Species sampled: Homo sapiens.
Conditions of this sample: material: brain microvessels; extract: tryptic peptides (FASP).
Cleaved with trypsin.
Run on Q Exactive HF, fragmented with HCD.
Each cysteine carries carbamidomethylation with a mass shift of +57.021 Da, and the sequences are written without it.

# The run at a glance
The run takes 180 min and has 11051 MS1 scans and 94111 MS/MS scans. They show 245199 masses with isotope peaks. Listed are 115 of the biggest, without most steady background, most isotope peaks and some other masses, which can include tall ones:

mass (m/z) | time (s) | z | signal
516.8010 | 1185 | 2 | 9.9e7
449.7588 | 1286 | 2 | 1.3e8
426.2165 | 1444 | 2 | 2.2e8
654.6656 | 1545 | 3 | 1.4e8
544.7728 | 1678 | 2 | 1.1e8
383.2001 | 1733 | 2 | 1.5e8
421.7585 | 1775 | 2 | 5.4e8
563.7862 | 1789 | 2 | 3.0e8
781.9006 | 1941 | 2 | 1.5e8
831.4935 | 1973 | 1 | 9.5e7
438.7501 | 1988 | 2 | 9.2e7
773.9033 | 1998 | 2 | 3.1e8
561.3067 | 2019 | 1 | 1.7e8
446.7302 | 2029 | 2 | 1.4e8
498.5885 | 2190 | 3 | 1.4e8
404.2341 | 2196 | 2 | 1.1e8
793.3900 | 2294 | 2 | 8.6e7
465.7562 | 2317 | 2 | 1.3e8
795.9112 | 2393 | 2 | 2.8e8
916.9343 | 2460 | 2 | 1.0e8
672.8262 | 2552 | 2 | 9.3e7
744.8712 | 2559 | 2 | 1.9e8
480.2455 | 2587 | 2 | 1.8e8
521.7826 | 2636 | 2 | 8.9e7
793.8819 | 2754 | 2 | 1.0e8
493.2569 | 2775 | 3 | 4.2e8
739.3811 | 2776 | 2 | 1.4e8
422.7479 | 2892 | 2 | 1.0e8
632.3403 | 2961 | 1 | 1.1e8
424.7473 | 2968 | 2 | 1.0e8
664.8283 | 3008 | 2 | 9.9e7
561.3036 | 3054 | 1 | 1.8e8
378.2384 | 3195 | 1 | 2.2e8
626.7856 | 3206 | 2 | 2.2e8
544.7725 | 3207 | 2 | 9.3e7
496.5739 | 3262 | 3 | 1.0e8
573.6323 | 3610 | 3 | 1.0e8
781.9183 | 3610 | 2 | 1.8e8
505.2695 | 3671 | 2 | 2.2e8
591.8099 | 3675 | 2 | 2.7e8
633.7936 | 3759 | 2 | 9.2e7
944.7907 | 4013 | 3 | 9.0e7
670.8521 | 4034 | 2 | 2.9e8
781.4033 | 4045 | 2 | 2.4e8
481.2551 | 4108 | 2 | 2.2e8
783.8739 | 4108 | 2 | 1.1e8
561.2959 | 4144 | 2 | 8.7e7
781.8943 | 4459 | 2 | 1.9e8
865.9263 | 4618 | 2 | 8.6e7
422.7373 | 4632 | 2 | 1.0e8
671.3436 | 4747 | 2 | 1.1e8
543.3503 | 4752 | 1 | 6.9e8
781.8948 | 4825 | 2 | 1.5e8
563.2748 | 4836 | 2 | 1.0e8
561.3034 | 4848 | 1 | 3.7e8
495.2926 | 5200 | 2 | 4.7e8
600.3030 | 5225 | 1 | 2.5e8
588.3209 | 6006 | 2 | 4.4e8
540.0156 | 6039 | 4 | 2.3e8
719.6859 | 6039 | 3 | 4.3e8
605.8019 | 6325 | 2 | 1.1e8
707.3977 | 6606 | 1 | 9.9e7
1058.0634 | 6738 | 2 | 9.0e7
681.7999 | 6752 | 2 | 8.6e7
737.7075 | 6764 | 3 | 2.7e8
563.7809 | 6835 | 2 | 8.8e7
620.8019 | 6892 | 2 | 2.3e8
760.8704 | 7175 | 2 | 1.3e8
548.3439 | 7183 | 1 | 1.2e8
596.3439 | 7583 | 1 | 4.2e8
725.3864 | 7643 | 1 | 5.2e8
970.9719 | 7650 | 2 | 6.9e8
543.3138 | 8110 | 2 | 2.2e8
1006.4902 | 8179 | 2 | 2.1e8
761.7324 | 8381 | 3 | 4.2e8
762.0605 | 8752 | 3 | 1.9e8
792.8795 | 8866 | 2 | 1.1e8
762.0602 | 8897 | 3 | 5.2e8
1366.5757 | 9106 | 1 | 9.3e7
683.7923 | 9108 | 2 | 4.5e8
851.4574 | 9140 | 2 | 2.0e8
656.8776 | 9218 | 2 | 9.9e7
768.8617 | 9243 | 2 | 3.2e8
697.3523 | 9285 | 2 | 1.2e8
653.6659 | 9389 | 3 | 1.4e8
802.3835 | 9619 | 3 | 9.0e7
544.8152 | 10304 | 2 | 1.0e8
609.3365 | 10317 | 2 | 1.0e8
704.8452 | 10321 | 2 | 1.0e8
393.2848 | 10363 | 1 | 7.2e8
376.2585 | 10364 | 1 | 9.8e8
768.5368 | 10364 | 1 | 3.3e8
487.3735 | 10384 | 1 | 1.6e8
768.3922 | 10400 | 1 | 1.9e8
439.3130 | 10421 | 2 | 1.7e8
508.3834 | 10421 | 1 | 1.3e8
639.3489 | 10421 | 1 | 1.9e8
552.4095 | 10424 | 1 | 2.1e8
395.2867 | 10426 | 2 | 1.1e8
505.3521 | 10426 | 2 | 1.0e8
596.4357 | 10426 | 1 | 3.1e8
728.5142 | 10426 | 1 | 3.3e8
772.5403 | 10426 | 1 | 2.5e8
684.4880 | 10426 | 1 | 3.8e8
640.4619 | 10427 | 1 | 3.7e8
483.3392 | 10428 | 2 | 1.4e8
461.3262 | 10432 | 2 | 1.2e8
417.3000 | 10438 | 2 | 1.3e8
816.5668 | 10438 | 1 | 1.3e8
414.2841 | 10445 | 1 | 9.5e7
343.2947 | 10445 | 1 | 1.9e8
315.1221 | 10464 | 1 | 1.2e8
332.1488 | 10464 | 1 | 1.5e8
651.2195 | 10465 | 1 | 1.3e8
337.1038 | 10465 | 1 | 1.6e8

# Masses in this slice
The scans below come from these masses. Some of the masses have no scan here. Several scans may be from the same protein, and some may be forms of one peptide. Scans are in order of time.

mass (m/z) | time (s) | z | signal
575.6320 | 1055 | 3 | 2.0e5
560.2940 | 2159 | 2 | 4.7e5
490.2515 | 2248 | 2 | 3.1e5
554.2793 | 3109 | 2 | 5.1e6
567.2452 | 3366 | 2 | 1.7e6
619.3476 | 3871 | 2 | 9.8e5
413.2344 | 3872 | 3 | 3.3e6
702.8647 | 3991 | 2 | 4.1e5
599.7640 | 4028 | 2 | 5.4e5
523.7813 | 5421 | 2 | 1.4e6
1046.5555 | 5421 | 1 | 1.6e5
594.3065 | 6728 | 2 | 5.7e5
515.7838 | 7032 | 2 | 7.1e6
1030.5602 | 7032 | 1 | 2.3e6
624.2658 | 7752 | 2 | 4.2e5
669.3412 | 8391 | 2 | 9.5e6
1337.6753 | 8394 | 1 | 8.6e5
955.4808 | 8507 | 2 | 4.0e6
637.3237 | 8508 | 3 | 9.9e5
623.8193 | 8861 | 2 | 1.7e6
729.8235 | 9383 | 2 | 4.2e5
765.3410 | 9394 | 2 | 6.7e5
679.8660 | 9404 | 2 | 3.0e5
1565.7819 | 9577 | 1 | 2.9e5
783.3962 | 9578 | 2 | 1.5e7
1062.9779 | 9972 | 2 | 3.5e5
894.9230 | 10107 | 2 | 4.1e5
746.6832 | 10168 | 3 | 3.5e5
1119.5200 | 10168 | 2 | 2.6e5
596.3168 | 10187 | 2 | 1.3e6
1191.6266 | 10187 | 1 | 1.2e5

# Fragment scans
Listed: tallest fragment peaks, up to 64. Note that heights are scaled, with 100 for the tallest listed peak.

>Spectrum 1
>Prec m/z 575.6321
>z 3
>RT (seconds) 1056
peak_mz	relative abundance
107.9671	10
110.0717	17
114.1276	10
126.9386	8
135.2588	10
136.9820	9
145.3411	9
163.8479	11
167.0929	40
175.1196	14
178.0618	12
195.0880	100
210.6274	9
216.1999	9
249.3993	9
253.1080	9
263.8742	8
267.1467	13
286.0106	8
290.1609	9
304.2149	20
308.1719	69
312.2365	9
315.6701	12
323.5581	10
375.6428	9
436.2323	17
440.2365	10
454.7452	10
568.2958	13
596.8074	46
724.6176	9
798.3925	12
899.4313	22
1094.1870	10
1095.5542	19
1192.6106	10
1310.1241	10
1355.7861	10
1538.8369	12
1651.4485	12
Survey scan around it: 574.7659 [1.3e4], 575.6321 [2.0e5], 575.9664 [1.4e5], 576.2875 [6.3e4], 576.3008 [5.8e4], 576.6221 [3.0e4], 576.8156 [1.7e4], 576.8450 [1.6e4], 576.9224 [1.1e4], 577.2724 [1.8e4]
What it could be: {"GHLQPPPVTTEQHGAR": "99%"}
Fragment matches:
imm(H)	110.0717
a2	167.0929
y1	175.1196
b2	195.0880
b5^2	267.1467
b3-H2O	290.1609
b3	308.1719
b6^2	315.6701
b4	436.2323
y4	440.2365
y5	568.2958
y11^2	596.8074
y7	798.3925
y8	899.4313
y10	1095.5542
y11	1192.6106

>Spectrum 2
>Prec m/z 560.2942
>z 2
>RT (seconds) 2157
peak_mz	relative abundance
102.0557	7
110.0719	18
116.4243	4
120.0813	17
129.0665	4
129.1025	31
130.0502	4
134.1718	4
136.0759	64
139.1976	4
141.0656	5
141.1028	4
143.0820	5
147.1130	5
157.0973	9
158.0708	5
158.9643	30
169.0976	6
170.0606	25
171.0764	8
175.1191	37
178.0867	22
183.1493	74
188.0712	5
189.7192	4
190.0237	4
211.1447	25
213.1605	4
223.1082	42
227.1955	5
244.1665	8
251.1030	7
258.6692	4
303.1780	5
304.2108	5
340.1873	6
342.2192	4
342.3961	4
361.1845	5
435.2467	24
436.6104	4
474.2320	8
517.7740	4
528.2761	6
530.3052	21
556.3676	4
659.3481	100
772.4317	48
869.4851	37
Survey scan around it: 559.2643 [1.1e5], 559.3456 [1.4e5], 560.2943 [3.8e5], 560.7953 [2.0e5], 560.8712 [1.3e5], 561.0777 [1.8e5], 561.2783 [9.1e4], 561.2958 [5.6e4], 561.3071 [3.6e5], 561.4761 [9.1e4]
What it could be: {"YSPIENIQR": "99%"}
Fragment matches:
imm(E)	102.0557
imm(Y)	136.0759
y1	175.1191
internal PI-CO	183.1493
internal PI	211.1447
a2	223.1082
b2	251.1030
y2	303.1780
internal PIE	340.1873
y7^2	435.2467
y4	530.3052
y5	659.3481
y6	772.4317
y7	869.4851

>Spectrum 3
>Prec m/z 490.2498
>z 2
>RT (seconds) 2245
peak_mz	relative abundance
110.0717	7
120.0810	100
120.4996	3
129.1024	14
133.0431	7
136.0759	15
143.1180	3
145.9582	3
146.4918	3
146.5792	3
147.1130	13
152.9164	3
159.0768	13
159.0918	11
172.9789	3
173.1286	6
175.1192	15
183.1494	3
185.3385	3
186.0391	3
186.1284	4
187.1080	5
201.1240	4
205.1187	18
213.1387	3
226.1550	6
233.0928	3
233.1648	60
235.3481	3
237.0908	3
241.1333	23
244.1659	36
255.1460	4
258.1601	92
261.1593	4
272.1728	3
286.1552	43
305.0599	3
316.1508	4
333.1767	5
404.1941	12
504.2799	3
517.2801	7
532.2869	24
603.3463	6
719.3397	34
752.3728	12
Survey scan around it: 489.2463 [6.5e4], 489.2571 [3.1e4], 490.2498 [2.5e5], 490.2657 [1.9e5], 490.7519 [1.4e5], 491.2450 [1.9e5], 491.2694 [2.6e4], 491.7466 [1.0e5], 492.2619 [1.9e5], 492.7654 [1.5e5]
What it could be: {"FISDICPK": "98%"}
Fragment matches:
imm(F)	120.0810
y1-H2O	129.1024
imm(C(cam))	133.0431
y1	147.1130
internal IS-CO	173.1286
internal IS	201.1240
y2-H2O	226.1550
a2	233.1648
y2	244.1659
b2	261.1593
internal ISD	316.1508
y3	404.1941
y4	517.2801
y6	719.3397

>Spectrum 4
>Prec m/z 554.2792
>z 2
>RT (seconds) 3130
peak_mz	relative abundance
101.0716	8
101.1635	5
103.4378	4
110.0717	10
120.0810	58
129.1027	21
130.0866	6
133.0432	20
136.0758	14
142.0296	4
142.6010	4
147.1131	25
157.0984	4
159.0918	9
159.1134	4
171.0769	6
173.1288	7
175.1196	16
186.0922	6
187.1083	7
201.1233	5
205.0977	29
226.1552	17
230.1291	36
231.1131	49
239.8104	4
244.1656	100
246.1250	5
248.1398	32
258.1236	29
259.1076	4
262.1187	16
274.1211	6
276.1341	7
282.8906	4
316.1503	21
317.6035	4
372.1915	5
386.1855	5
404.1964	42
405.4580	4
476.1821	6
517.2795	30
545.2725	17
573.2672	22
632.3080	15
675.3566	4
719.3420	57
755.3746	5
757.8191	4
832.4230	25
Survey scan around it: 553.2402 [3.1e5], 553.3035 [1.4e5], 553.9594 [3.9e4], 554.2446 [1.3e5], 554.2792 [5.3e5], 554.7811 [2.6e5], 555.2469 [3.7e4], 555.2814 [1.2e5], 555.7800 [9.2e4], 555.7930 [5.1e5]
Against scan 3, this peptide measures about 128.06 Da heavier. Shared peaks include scan 3's y1, y2, y3, y4 and y6.
What it could be: {"QFISDICPK": "99%"}
Fragment matches:
a1	101.0716
imm(F)	120.0810
y1-H2O	129.1027
y1-NH3	130.0866
imm(C(cam))	133.0432
y1	147.1131
internal IS-CO	173.1288
internal IS	201.1233
y2-H2O	226.1552
y2	244.1656
internal IC-CO	246.1250
a2	248.1398
b2-H2O	258.1236
b2-NH3	259.1076
internal IC	274.1211
b2	276.1341
internal ISD	316.1503
b3-NH3	372.1915
y3-H2O	386.1855
y3	404.1964
internal SDIC	476.1821
y4	517.2795
precursor-H2O^2	545.2725
b5-H2O	573.2672
y5	632.3080
y6	719.3420
y7	832.4230

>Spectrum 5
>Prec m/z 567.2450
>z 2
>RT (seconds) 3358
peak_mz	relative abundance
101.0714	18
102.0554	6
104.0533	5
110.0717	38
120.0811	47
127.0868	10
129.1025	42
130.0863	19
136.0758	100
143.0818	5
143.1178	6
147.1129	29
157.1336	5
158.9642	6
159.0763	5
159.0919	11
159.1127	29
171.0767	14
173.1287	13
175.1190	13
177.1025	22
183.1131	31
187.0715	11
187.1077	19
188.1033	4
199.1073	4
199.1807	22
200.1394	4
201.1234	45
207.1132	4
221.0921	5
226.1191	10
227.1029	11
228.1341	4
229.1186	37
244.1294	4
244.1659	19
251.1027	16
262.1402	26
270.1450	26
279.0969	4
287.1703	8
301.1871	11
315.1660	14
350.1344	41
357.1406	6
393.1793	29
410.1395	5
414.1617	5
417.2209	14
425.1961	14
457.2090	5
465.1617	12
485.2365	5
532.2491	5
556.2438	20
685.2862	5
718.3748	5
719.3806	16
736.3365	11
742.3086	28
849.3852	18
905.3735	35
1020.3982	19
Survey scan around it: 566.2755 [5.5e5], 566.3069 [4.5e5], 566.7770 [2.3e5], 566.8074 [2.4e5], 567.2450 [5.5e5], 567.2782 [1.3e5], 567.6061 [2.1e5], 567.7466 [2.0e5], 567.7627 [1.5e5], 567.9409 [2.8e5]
What it could be: {"IDYGEYMDK": "99%"}
Fragment matches:
imm(E)	102.0554
imm(M)	104.0533
y1-H2O	129.1025
y1-NH3	130.0863
imm(Y)	136.0758
y1	147.1129
a2	201.1234
b2	229.1186
y2-H2O	244.1294
y2	262.1402
internal YGE	350.1344
y3	393.1793
internal YMD	410.1395
internal DYGE	465.1617
y4	556.2438
y5	685.2862
y6	742.3086
y7	905.3735
y8	1020.3982

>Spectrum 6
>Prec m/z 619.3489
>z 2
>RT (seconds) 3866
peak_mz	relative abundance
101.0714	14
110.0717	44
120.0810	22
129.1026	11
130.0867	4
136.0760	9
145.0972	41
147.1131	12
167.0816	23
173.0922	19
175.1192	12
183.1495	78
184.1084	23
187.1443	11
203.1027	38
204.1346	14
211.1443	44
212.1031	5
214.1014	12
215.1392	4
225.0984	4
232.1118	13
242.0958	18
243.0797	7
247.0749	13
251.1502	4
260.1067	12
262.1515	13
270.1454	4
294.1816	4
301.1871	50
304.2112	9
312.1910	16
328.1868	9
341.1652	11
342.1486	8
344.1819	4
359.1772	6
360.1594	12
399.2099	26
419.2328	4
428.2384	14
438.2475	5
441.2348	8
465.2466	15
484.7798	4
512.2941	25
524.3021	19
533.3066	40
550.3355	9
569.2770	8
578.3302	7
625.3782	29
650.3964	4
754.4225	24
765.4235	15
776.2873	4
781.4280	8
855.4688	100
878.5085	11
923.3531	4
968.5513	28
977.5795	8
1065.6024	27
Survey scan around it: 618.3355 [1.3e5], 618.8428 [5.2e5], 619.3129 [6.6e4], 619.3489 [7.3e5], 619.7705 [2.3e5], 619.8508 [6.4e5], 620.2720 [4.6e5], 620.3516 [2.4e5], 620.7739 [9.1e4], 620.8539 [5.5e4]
What it could be: {"TAPLTELLHSR": "99%"}
Fragment matches:
imm(H)	110.0717
a2	145.0972
b2	173.0922
y1	175.1192
internal PL-CO	183.1495
internal LT-CO	187.1443
internal PL	211.1443
internal LT	215.1392
internal HS	225.0984
internal LH	251.1502
y2	262.1515
b3	270.1454
internal PLT-H2O	294.1816
internal PLT	312.1910
internal LTE	344.1819
y3	399.2099
y7-H2O^2	419.2328
y7^2	428.2384
internal PLTE	441.2348
y8^2	484.7798
y4	512.2941
y9-H2O^2	524.3021
y9^2	533.3066
y5	625.3782
y6	754.4225
y7	855.4688
y8	968.5513
y9	1065.6024

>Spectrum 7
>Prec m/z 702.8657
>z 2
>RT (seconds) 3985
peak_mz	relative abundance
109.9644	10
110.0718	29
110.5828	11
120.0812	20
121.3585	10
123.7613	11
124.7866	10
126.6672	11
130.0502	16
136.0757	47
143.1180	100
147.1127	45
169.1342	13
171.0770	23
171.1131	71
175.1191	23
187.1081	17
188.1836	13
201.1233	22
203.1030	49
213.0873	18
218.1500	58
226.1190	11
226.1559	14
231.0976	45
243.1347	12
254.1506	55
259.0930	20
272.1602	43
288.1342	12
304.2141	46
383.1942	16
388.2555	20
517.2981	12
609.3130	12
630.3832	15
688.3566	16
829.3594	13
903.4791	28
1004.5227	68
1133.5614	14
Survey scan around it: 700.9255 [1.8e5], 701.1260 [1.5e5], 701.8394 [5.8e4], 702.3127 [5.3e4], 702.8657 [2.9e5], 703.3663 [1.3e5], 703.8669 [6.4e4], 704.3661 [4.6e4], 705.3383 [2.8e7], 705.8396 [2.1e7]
What it could be: {"GLTETGTDLEAVAK": "99%"}
Fragment matches:
a2	143.1180
y1	147.1127
b2	171.1131
y2-NH3	201.1233
internal TE-CO	203.1030
internal TE-H2O	213.0873
y2	218.1500
internal TE	231.0976
internal LE	243.1347
b3-H2O	254.1506
b3	272.1602
b4-H2O	383.1942
y4	388.2555
y5	517.2981
y6	630.3832
y9	903.4791
y10	1004.5227
y11	1133.5614

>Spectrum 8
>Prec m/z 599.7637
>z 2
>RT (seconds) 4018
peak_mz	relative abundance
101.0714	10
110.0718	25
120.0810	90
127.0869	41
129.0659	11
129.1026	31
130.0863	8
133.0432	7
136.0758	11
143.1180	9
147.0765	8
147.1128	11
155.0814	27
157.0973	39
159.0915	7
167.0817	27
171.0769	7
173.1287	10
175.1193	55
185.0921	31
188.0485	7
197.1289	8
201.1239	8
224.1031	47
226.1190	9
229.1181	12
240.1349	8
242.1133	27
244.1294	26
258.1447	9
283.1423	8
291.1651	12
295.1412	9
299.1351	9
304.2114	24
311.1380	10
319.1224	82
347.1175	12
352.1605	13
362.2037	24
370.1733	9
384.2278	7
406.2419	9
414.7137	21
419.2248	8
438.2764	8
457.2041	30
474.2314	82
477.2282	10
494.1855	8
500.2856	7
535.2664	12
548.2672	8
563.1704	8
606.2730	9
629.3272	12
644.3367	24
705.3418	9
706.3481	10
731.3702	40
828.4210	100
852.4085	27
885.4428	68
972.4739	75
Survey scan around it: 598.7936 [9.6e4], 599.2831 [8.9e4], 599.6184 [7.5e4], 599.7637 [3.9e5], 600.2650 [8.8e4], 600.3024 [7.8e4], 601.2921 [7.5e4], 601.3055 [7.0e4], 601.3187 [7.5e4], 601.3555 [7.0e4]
What it could be: {"CWFVEDASGK": "98%"}
Fragment matches:
imm(F)	120.0810
y1-H2O	129.1026
y1-NH3	130.0863
a1	133.0432
y1	147.1128
imm(W)	159.0915
y3	291.1651
a2	319.1224
b2	347.1175
y4	362.2037
y5	477.2282
b3	494.1855
y6	606.2730
y7	705.3418
y8	852.4085

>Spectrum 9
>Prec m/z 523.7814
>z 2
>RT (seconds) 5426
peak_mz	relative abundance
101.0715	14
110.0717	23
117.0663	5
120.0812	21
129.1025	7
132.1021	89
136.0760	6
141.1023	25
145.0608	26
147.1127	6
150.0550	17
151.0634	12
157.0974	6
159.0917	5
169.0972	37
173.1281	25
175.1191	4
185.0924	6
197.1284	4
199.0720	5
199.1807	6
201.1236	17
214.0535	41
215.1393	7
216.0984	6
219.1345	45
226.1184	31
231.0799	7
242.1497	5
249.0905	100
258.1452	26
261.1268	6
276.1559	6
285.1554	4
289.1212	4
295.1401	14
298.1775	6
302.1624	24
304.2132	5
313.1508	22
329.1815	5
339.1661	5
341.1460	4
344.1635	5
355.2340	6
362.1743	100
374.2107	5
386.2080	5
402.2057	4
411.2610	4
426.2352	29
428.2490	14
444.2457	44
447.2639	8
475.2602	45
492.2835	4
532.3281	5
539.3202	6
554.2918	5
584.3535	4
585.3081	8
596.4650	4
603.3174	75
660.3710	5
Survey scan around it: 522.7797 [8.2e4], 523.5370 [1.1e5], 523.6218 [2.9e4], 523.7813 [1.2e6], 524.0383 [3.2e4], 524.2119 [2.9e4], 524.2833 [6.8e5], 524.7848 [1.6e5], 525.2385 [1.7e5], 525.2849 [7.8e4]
What it could be: {"TM[Oxidation]LLQPAGSL": "99%"}
Fragment matches:
imm(Q)	101.0715
internal GS-CO	117.0663
y1	132.1021
internal PA-CO	141.1023
internal GS	145.0608
internal PA	169.0972
b2-CH4SO	185.0924
y2-H2O	201.1236
internal AGS	216.0984
y2	219.1345
internal QP	226.1184
b2-H2O	231.0799
internal LQ	242.1497
b2	249.0905
y3-H2O	258.1452
internal M[Oxidation]L	261.1268
y3	276.1559
b3-CH4SO	298.1775
internal PAGS	313.1508
y4-H2O	329.1815
b3-H2O	344.1635
internal LLQ	355.2340
b3	362.1743
internal M[Oxidation]LL	374.2107
b4-CH4SO	411.2610
y5-H2O	426.2352
y5	444.2457
a4	447.2639
b4	475.2602
b5-CH4SO	539.3202
y6-H2O	554.2918
b5-H2O	585.3081
b5	603.3174

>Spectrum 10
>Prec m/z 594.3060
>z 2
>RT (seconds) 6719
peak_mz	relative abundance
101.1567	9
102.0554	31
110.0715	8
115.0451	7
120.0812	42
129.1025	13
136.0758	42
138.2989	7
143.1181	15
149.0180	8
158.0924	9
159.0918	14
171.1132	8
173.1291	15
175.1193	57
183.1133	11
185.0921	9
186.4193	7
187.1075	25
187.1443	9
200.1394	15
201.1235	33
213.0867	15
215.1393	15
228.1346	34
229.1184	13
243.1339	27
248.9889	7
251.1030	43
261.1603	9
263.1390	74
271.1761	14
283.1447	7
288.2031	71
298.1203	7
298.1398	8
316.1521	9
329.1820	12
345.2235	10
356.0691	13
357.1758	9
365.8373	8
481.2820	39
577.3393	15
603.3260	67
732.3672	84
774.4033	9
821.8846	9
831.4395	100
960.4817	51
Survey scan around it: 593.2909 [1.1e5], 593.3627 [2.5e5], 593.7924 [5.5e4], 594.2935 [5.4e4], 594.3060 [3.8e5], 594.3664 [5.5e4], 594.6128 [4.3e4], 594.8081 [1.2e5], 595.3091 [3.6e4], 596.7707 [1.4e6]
What it could be: {"GGLEVEWELR": "99%"}
Fragment matches:
imm(E)	102.0554
internal GL-CO	143.1181
y1-NH3	158.0924
imm(W)	159.0918
internal GL	171.1132
y1	175.1193
a3	200.1394
internal EV-CO	201.1235
internal LE-CO	215.1393
b3	228.1346
internal EV	229.1184
internal LE	243.1339
y2-NH3	271.1761
y2	288.2031
a4	329.1820
b4	357.1758
y4	603.3260
y5	732.3672
y6	831.4395
y7	960.4817

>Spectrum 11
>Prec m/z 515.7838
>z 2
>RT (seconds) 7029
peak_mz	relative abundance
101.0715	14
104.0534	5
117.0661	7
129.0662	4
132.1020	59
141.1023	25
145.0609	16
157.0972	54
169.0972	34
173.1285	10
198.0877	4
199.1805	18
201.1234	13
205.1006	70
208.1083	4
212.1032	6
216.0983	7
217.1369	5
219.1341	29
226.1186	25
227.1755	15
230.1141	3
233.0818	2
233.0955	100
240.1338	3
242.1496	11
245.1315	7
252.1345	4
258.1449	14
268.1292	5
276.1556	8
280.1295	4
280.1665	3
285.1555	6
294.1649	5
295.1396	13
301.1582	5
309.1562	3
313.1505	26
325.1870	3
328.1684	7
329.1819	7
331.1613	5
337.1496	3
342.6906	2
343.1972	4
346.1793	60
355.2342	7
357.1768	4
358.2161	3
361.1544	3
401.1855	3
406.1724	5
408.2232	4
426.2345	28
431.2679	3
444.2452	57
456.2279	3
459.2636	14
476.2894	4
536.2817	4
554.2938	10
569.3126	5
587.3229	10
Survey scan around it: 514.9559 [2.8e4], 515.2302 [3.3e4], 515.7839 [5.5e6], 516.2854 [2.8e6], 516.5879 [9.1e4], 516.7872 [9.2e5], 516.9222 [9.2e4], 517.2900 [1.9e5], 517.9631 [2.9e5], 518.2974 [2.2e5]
Against scan 9, this peptide measures about 16.00 Da lighter. The peaks in common include that scan's y1, y2, y3 and y5. Moved by the same mass: scan 9's b2 to 233.0955, b3 to 346.1793, b4 to 459.2636, b5 to 587.3229.
What it could be: {"TMLLQPAGSL": "99%"}
Fragment matches:
imm(Q)	101.0715
imm(M)	104.0534
internal GS-CO	117.0661
internal AG	129.0662
y1	132.1020
internal PA-CO	141.1023
internal GS	145.0609
internal PA	169.0972
internal AGS-H2O	198.0877
internal LL-CO	199.1805
y2-H2O	201.1234
a2	205.1006
internal AGS	216.0983
internal ML-CO	217.1369
y2	219.1341
internal QP	226.1186
internal LL	227.1755
b2	233.0955
internal LQ	242.1496
internal ML	245.1315
y3-H2O	258.1449
y3	276.1556
internal PAGS	313.1505
b3-H2O	328.1684
y4-H2O	329.1819
b3	346.1793
internal LLQ	355.2342
internal MLL	358.2161
y5-H2O	426.2345
a4	431.2679
y5	444.2452
b4	459.2636
y6-H2O	554.2938
b5-H2O	569.3126
b5	587.3229

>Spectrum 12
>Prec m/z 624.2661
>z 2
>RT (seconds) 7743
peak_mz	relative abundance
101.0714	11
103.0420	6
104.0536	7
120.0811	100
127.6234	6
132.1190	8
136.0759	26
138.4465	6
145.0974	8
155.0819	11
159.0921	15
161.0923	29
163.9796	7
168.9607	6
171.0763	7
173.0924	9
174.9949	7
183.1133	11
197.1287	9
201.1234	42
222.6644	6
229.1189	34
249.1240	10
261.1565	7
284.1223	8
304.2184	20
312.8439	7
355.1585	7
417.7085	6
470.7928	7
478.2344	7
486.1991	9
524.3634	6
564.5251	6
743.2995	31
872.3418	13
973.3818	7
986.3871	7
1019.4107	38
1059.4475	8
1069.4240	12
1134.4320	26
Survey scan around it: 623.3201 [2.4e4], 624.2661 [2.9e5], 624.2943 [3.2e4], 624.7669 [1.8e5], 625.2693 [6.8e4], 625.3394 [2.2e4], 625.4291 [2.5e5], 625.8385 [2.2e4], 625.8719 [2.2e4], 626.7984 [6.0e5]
Relative to scan 5, this peptide measures about 114.04 Da heavier. Shared peaks include that scan's b2. Moved by the same mass: scan 5's y1 to 261.1565 (y2 here), y7 to 1019.4107 (y8 here), y8 to 1134.4320 (y9 here).
What it could be: {"IDYGEYMDKN": "55%"}
Fragment matches:
imm(M)	104.0536
imm(Y)	136.0759
a2	201.1234
b2	229.1189
y2	261.1565
b7	872.3418
y8	1019.4107
y9	1134.4320

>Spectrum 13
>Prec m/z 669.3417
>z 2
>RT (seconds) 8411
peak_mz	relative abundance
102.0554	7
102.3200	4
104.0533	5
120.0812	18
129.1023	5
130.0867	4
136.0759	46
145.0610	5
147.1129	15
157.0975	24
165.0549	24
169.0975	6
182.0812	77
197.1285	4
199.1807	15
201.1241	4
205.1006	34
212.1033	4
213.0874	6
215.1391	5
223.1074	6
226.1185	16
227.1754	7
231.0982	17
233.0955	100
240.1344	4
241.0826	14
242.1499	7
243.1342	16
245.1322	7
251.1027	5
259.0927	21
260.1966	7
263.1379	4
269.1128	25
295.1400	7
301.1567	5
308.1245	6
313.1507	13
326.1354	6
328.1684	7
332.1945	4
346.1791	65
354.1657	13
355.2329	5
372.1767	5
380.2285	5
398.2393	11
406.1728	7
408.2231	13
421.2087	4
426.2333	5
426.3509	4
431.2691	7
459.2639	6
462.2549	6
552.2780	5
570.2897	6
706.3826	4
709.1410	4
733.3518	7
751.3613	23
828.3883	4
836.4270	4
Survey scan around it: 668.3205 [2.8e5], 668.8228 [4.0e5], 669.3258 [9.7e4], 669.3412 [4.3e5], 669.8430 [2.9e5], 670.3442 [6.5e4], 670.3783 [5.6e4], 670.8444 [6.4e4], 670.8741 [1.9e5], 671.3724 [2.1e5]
Compared with scan 11, this peptide measures about 307.12 Da heavier. Shared peaks include that scan's b2, b3 and b4. Moved by the same mass: that scan's y5 to 751.3613 (y8 here).
What it could be: {"TMLLQPAGSLGSY": "99%"}
Fragment matches:
imm(M)	104.0533
imm(Y)	136.0759
internal GS	145.0610
internal PA	169.0975
y1	182.0812
internal LL-CO	199.1807
internal SL	201.1241
a2	205.1006
internal QP	226.1185
internal LL	227.1754
b2	233.0955
internal LQ	242.1499
internal ML	245.1322
y2-H2O	251.1027
y2	269.1128
y3-H2O	308.1245
internal PAGS	313.1507
y3	326.1354
b3-H2O	328.1684
b3	346.1791
internal LLQ	355.2329
y4-H2O	421.2087
internal PAGSL	426.2333
a4	431.2691
b4	459.2639
b5-NH3	570.2897
y8-H2O	733.3518
y8	751.3613

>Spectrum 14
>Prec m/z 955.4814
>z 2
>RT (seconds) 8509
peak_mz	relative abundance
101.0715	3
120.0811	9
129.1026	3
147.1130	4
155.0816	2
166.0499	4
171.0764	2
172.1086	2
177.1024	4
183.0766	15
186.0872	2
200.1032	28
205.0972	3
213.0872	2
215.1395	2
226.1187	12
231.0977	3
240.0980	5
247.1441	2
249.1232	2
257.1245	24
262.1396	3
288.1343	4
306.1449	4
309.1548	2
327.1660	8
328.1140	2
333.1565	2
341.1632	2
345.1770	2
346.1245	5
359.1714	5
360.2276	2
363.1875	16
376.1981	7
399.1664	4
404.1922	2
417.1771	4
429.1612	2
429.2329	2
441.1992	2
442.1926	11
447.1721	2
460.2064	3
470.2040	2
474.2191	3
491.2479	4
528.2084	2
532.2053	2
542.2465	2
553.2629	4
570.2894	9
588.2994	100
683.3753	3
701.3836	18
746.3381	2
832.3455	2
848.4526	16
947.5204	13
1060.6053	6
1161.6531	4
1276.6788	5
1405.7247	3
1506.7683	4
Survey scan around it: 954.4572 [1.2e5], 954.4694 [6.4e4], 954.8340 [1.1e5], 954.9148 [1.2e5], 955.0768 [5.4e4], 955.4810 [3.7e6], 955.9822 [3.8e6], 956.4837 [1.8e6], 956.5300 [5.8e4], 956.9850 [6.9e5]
What it could be: {"AQGFTEDTIVFLPQTDK": "99%"}
Fragment matches:
imm(Q)	101.0715
imm(F)	120.0811
y1-H2O	129.1026
y1	147.1130
a2	172.1086
internal GF-CO	177.1024
b2-NH3	183.0766
internal QG	186.0872
b2	200.1032
internal GF	205.0972
internal TE-H2O	213.0872
internal TI	215.1395
internal PQ	226.1187
internal TE	231.0977
b3-NH3	240.0980
internal VF	247.1441
internal FT	249.1232
b3	257.1245
y2	262.1396
internal GFT-H2O	288.1343
internal GFT	306.1449
internal PQT-H2O	309.1548
internal PQT	327.1660
internal TED-H2O	328.1140
internal QGF	333.1565
y3-H2O	345.1770
internal TED	346.1245
internal IVF	360.2276
y3	363.1875
a4	376.1981
b4	404.1922
internal DTIV	429.2329
internal PQTD	442.1926
internal TEDT	447.1721
y4-NH3	474.2191
y4	491.2479
y5-H2O	570.2894
y5	588.2994
y6-H2O	683.3753
y6	701.3836
b8-H2O	832.3455
y7	848.4526
y8	947.5204
y9	1060.6053
y10	1161.6531
y11	1276.6788
y12	1405.7247
y13	1506.7683

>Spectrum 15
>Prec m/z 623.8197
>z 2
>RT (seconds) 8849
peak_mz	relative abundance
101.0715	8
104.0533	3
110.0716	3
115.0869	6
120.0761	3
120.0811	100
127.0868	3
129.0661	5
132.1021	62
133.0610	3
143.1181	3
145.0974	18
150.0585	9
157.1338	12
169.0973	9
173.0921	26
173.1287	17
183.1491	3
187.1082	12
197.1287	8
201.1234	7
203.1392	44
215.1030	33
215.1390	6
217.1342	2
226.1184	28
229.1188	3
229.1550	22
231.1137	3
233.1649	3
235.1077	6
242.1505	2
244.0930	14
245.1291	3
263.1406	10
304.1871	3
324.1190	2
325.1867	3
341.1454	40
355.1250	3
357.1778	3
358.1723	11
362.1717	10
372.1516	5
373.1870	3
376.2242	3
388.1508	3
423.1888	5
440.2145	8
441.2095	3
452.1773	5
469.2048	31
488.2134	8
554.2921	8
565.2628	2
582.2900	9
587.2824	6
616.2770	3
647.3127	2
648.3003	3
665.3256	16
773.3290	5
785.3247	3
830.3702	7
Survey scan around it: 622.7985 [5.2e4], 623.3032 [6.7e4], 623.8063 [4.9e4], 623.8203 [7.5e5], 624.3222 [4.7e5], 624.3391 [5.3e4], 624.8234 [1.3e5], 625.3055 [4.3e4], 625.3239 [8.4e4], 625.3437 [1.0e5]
What it could be: {"VDFPQDQLTAL": "99%"}
Fragment matches:
imm(Q)	101.0715
imm(F)	120.0811
y1	132.1021
a2	187.1082
y2	203.1392
b2	215.1030
y3	304.1871
internal PQD	341.1454
internal DQL	357.1778
b3	362.1717
internal QDQ	372.1516
internal FPQ	373.1870
b4-H2O	441.2095
internal PQDQ	469.2048
internal DFPQ	488.2134
internal PQDQL	582.2900
b5	587.2824
b7	830.3702

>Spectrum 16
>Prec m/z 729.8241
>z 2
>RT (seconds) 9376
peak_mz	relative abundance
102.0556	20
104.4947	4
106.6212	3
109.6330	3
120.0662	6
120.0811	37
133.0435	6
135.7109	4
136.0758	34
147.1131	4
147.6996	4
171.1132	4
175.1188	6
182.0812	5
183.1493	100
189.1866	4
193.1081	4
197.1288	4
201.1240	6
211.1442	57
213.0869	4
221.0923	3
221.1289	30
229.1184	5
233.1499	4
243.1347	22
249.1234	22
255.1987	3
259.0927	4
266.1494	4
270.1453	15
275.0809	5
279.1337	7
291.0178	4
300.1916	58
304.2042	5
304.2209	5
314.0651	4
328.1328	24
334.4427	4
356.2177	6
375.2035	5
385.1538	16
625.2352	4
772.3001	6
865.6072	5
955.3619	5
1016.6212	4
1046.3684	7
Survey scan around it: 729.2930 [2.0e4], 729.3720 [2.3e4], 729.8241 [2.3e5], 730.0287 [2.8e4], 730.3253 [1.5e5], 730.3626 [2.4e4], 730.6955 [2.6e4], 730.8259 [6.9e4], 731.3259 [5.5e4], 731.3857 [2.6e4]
What it could be: {"TFTDCFNCLPIA": "75%"}
Fragment matches:
imm(F)	120.0811
imm(C(cam))	133.0435
a2	221.1289
b2	249.1234
y3	300.1916
b5	625.2352
b6	772.3001
b8	1046.3684

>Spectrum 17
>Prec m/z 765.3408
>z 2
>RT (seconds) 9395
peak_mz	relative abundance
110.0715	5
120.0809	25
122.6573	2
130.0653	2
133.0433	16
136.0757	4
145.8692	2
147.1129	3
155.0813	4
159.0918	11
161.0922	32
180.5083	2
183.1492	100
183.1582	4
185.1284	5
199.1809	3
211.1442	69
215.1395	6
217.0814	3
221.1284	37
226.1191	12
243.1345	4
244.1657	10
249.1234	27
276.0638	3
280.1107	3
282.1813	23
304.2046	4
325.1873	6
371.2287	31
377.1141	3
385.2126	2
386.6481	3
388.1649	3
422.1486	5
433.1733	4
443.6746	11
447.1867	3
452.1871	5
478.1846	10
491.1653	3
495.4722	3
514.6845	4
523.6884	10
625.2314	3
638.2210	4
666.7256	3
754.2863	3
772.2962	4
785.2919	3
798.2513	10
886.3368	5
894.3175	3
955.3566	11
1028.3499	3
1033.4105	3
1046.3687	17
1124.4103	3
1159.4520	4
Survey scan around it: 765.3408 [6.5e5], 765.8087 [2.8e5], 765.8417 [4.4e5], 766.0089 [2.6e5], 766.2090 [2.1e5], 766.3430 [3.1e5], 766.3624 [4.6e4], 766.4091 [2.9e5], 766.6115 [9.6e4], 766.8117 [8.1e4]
What it could be: {"TFTDCFNCLPIAA": "99%"}
Fragment matches:
imm(F)	120.0809
imm(C(cam))	133.0433
y2	161.0922
a2	221.1284
b2	249.1234
internal PIA	282.1813
y4	371.2287
internal TDC	377.1141
internal NCL	388.1649
internal CFN	422.1486
b4-H2O	447.1867
b5	625.2314
b6-H2O	754.2863
b6	772.2962
b7	886.3368
b8-H2O	1028.3499
b8	1046.3687
b9	1159.4520

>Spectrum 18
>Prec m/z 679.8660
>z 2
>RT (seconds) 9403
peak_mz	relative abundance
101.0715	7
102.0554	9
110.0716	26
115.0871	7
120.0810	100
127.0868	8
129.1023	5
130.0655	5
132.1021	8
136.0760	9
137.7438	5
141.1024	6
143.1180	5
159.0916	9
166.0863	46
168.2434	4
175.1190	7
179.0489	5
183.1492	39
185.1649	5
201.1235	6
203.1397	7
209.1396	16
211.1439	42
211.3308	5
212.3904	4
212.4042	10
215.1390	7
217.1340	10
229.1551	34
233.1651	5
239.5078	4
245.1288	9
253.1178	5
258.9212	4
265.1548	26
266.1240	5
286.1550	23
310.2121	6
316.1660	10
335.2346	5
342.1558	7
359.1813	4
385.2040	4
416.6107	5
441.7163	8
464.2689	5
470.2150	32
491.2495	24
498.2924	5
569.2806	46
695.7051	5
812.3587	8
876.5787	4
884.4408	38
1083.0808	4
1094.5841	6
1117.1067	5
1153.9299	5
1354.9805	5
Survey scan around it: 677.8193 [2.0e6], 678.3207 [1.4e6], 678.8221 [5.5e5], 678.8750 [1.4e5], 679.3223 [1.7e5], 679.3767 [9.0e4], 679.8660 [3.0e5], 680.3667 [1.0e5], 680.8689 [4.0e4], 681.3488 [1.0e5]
What it could be: {"GFHQVPFAPIVF": "99%"}
Fragment matches:
imm(Q)	101.0715
imm(H)	110.0716
imm(F)	120.0810
y1	166.0863
internal PI-CO	183.1492
internal PI	211.1439
internal PF-CO	217.1340
internal PF	245.1288
y2	265.1548
internal HQ	266.1240
internal PIV	310.2121
internal PFA	316.1660
b3	342.1558
b4	470.2150
b9^2	491.2495
b5	569.2806
b8	884.4408
b10	1094.5841

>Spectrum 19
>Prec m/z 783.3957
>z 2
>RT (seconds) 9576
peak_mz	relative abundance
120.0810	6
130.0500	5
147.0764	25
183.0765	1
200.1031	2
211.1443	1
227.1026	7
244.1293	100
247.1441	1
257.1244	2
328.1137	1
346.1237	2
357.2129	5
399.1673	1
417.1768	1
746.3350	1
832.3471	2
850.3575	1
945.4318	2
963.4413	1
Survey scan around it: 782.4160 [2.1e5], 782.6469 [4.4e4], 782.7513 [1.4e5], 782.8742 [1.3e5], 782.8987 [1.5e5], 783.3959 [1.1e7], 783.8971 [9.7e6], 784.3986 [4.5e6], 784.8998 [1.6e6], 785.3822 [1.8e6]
Relative to scan 14, the neutral mass is about 344.17 Da lighter. The peaks in common include that scan's b2 and b3. Shifted by that mass: that scan's y4 to 147.0764 (y1 here), y5 to 244.1293 (y2 here), y6 to 357.2129 (y3 here).
What it could be: {"AQGFTEDTIVFLPQ": "99%"}
Fragment matches:
imm(F)	120.0810
y1-NH3	130.0500
y1	147.0764
b2-NH3	183.0765
b2	200.1031
internal LP	211.1443
y2-NH3	227.1026
y2	244.1293
internal VF	247.1441
b3	257.1244
internal TED-H2O	328.1137
internal TED	346.1237
y3	357.2129
b8-H2O	832.3471
b8	850.3575
b9-H2O	945.4318
b9	963.4413

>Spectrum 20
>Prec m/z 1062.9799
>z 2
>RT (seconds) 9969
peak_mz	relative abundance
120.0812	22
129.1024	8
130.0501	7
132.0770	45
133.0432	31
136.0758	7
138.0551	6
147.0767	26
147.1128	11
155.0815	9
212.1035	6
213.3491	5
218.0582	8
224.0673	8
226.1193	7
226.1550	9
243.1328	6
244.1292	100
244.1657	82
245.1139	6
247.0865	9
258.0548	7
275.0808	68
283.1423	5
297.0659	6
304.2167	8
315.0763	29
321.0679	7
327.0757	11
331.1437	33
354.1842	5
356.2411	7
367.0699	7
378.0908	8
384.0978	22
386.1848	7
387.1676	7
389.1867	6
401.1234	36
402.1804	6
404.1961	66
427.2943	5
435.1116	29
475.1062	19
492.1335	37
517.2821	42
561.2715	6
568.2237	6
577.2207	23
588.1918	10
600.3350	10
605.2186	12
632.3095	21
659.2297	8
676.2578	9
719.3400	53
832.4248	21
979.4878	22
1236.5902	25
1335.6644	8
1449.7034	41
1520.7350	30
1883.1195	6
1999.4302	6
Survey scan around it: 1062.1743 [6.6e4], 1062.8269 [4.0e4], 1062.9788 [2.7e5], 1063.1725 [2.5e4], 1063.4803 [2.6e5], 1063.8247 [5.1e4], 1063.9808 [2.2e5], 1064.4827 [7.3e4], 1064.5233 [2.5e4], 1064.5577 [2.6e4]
Relative to scan 4, this peptide measures about 1017.40 Da heavier. The peaks in common include that scan's y1, y2, y3, y4, y5, y6 and y7.
What it could be: {"NCCGLAGGVEQFISDICPK": "99%"}
Fragment matches:
imm(F)	120.0812
y1-H2O	129.1024
imm(C(cam))	133.0432
y1	147.1128
internal CG	218.0582
y2-H2O	226.1550
y2	244.1657
a2	247.0865
b2-NH3	258.0548
b2	275.0808
internal CC	321.0679
internal CGL	331.1437
internal CCG	378.0908
y3-H2O	386.1848
y3-NH3	387.1676
internal CGLA	402.1804
y3	404.1961
b3	435.1116
b4-NH3	475.1062
b4	492.1335
y4	517.2821
a5	577.2207
b5-NH3	588.1918
b5	605.2186
y5	632.3095
b6-NH3	659.2297
b6	676.2578
y6	719.3400
y7	832.4248
y8	979.4878
y10	1236.5902
y11	1335.6644
y13	1449.7034
y14	1520.7350

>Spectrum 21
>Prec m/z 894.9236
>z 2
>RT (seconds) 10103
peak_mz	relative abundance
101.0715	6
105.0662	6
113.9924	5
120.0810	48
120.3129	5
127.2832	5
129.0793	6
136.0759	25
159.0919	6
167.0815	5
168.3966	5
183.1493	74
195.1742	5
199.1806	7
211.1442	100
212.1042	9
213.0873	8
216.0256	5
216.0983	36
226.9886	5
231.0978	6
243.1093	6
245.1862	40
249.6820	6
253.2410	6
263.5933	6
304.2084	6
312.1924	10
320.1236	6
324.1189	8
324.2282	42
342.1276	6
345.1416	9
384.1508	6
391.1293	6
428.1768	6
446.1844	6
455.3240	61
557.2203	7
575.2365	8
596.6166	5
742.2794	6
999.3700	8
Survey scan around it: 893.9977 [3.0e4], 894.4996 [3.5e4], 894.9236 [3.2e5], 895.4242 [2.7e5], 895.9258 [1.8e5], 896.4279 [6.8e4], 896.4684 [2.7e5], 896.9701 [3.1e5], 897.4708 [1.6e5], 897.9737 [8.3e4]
What it could be: {"SQETECTYFSTPLLL": "99%"}
Fragment matches:
imm(Q)	101.0715
imm(F)	120.0810
imm(Y)	136.0759
b2	216.0983
y2	245.1862
internal TPL	312.1924
internal PLL	324.2282
b3	345.1416
internal TEC	391.1293
b4-H2O	428.1768
b4	446.1844
y4	455.3240
b5-H2O	557.2203
b5	575.2365
b8	999.3700

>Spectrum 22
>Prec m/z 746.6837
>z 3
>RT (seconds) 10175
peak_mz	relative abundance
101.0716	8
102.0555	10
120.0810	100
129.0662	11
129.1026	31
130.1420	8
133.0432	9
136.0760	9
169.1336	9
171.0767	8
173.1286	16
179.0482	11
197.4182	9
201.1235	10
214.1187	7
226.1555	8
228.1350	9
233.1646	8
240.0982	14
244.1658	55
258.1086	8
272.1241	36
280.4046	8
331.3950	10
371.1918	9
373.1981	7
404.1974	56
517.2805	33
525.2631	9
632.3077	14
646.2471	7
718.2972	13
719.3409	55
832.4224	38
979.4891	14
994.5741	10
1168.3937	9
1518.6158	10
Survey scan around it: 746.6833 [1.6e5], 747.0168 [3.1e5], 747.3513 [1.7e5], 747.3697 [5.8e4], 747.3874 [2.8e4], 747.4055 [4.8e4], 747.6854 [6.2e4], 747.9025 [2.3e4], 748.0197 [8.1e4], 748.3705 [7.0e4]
Compared with scan 20, this peptide measures about 113.08 Da heavier. Recurring here: scan 20's y2, y3, y4, y5, y6, y7 and y8. Shifted by that mass: scan 20's b5 to 718.2972 (b6 here).
What it could be: {"LNCCGLAGGVEQFISDICPK": "90%"}
Fragment matches:
imm(Q)	101.0716
imm(E)	102.0555
imm(F)	120.0810
internal AG	129.0662
y1-H2O	129.1026
imm(C(cam))	133.0432
internal IS-CO	173.1286
internal IS	201.1235
internal GGV	214.1187
y2-H2O	226.1555
b2	228.1350
internal EQ-H2O	240.0982
y2	244.1658
internal EQ	258.1086
y3	404.1974
y4	517.2805
y5	632.3077
b6	718.2972
y6	719.3409
y7	832.4224
y8	979.4891

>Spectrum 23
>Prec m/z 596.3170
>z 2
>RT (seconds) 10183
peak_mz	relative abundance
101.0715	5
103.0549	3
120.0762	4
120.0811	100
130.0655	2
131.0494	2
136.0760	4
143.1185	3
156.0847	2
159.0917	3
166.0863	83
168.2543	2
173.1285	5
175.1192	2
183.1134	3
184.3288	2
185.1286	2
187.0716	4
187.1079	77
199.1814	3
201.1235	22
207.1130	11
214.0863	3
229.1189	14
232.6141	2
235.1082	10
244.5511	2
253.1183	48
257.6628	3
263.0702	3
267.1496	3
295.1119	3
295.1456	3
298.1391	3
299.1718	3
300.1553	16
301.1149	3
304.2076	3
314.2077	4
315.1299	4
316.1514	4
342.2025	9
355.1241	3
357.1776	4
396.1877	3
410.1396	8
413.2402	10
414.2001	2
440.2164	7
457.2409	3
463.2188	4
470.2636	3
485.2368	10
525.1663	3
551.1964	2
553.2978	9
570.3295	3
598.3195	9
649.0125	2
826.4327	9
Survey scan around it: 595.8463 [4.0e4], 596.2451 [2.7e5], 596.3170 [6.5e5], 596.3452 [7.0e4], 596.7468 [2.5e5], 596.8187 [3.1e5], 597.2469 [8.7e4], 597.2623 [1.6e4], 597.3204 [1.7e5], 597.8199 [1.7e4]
What it could be: {"LGQDALLDLSF": "99%"}
Fragment matches:
imm(Q)	101.0715
imm(F)	120.0811
a2	143.1185
y1	166.0863
internal LS-CO	173.1285
internal LS-H2O	183.1134
internal AL	185.1286
internal DA	187.0716
internal LS	201.1235
internal LD	229.1189
y2-H2O	235.1082
y2	253.1183
internal DLS-H2O	298.1391
b3	299.1718
internal DAL	300.1553
internal GQD	301.1149
internal QDA	315.1299
internal DLS	316.1514
internal LLD	342.2025
b4-H2O	396.1877
internal DALL	413.2402
b4	414.2001
a5	457.2409
y4-H2O	463.2188
b5	485.2368
a6	570.3295
b6	598.3195
b8	826.4327

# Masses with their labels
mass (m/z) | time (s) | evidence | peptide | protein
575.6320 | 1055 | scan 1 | GHLQPPPVTTEQHGAR | TAPBP
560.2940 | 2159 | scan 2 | YSPIENIQR | CTNNB1
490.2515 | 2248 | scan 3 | FISDICPK | CD9
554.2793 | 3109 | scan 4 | QFISDICPK | CD9
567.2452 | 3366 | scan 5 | IDYGEYMDK | SSBP1
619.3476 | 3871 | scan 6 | TAPLTELLHSR | CTNNB1
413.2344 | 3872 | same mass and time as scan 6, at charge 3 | TAPLTELLHSR | CTNNB1
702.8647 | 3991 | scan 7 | GLTETGTDLEAVAK | BZW1
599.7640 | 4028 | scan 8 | CWFVEDASGK | TAPBP
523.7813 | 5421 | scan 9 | TM[Oxidation]LLQPAGSL | PTGDS
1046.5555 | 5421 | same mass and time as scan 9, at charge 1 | TM[Oxidation]LLQPAGSL | PTGDS
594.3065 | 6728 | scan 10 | GGLEVEWELR | TAPBP
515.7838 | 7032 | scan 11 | TMLLQPAGSL | PTGDS
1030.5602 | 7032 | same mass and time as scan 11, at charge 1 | TMLLQPAGSL | PTGDS
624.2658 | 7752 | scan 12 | IDYGEYMDKN (uncertain) | SSBP1, if the peptide is right
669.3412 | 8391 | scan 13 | TMLLQPAGSLGSY | PTGDS
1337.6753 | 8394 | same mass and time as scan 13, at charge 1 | TMLLQPAGSLGSY | PTGDS
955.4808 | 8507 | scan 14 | AQGFTEDTIVFLPQTDK | PTGDS
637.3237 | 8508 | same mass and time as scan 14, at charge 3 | AQGFTEDTIVFLPQTDK | PTGDS
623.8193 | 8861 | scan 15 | VDFPQDQLTAL | MDH2
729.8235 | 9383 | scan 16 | TFTDCFNCLPIA (uncertain) | PPP1CA (or a close relative), if the peptide is right
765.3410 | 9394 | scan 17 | TFTDCFNCLPIAA | PPP1CA (or a close relative)
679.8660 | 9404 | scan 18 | GFHQVPFAPIVF | QARS1
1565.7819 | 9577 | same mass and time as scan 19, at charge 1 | AQGFTEDTIVFLPQ | PTGDS
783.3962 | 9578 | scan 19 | AQGFTEDTIVFLPQ | PTGDS
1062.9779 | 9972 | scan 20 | NCCGLAGGVEQFISDICPK | CD9
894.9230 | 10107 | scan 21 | SQETECTYFSTPLLL | MDH2
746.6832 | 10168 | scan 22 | LNCCGLAGGVEQFISDICPK | CD9
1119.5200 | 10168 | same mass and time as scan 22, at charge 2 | LNCCGLAGGVEQFISDICPK | CD9
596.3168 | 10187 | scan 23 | LGQDALLDLSF | TAPBP
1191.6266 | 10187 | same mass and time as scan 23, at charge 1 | LGQDALLDLSF | TAPBP

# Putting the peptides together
- Scans 1, 8, 10 and 23: 4 peptides of Tapasin (TAPBP, O15533). These scans cover residues 27-36, 172-182, 324-333 and 364-379 of its 448 residues.
- Scans 2 and 6: 2 peptides of Catenin beta-1 (CTNNB1, P35222). These scans cover residues 604-612 and 637-647 of its 781 residues.
- Scans 3, 4, 20 and 22: 4 peptides of CD9 antigen (CD9, P21926). These scans cover residues 150-169 of its 228 residues.
- Scans 9, 11, 13, 14 and 19: 4 peptides of Prostaglandin-H2 D-isomerase (PTGDS, P41222). These scans cover residues 93-105 and 169-185 of its 190 residues.
- Scans 15 and 21: 2 peptides of Malate dehydrogenase, mitochondrial (MDH2, P40926). These scans cover residues 216-226 and 280-294 of its 338 residues.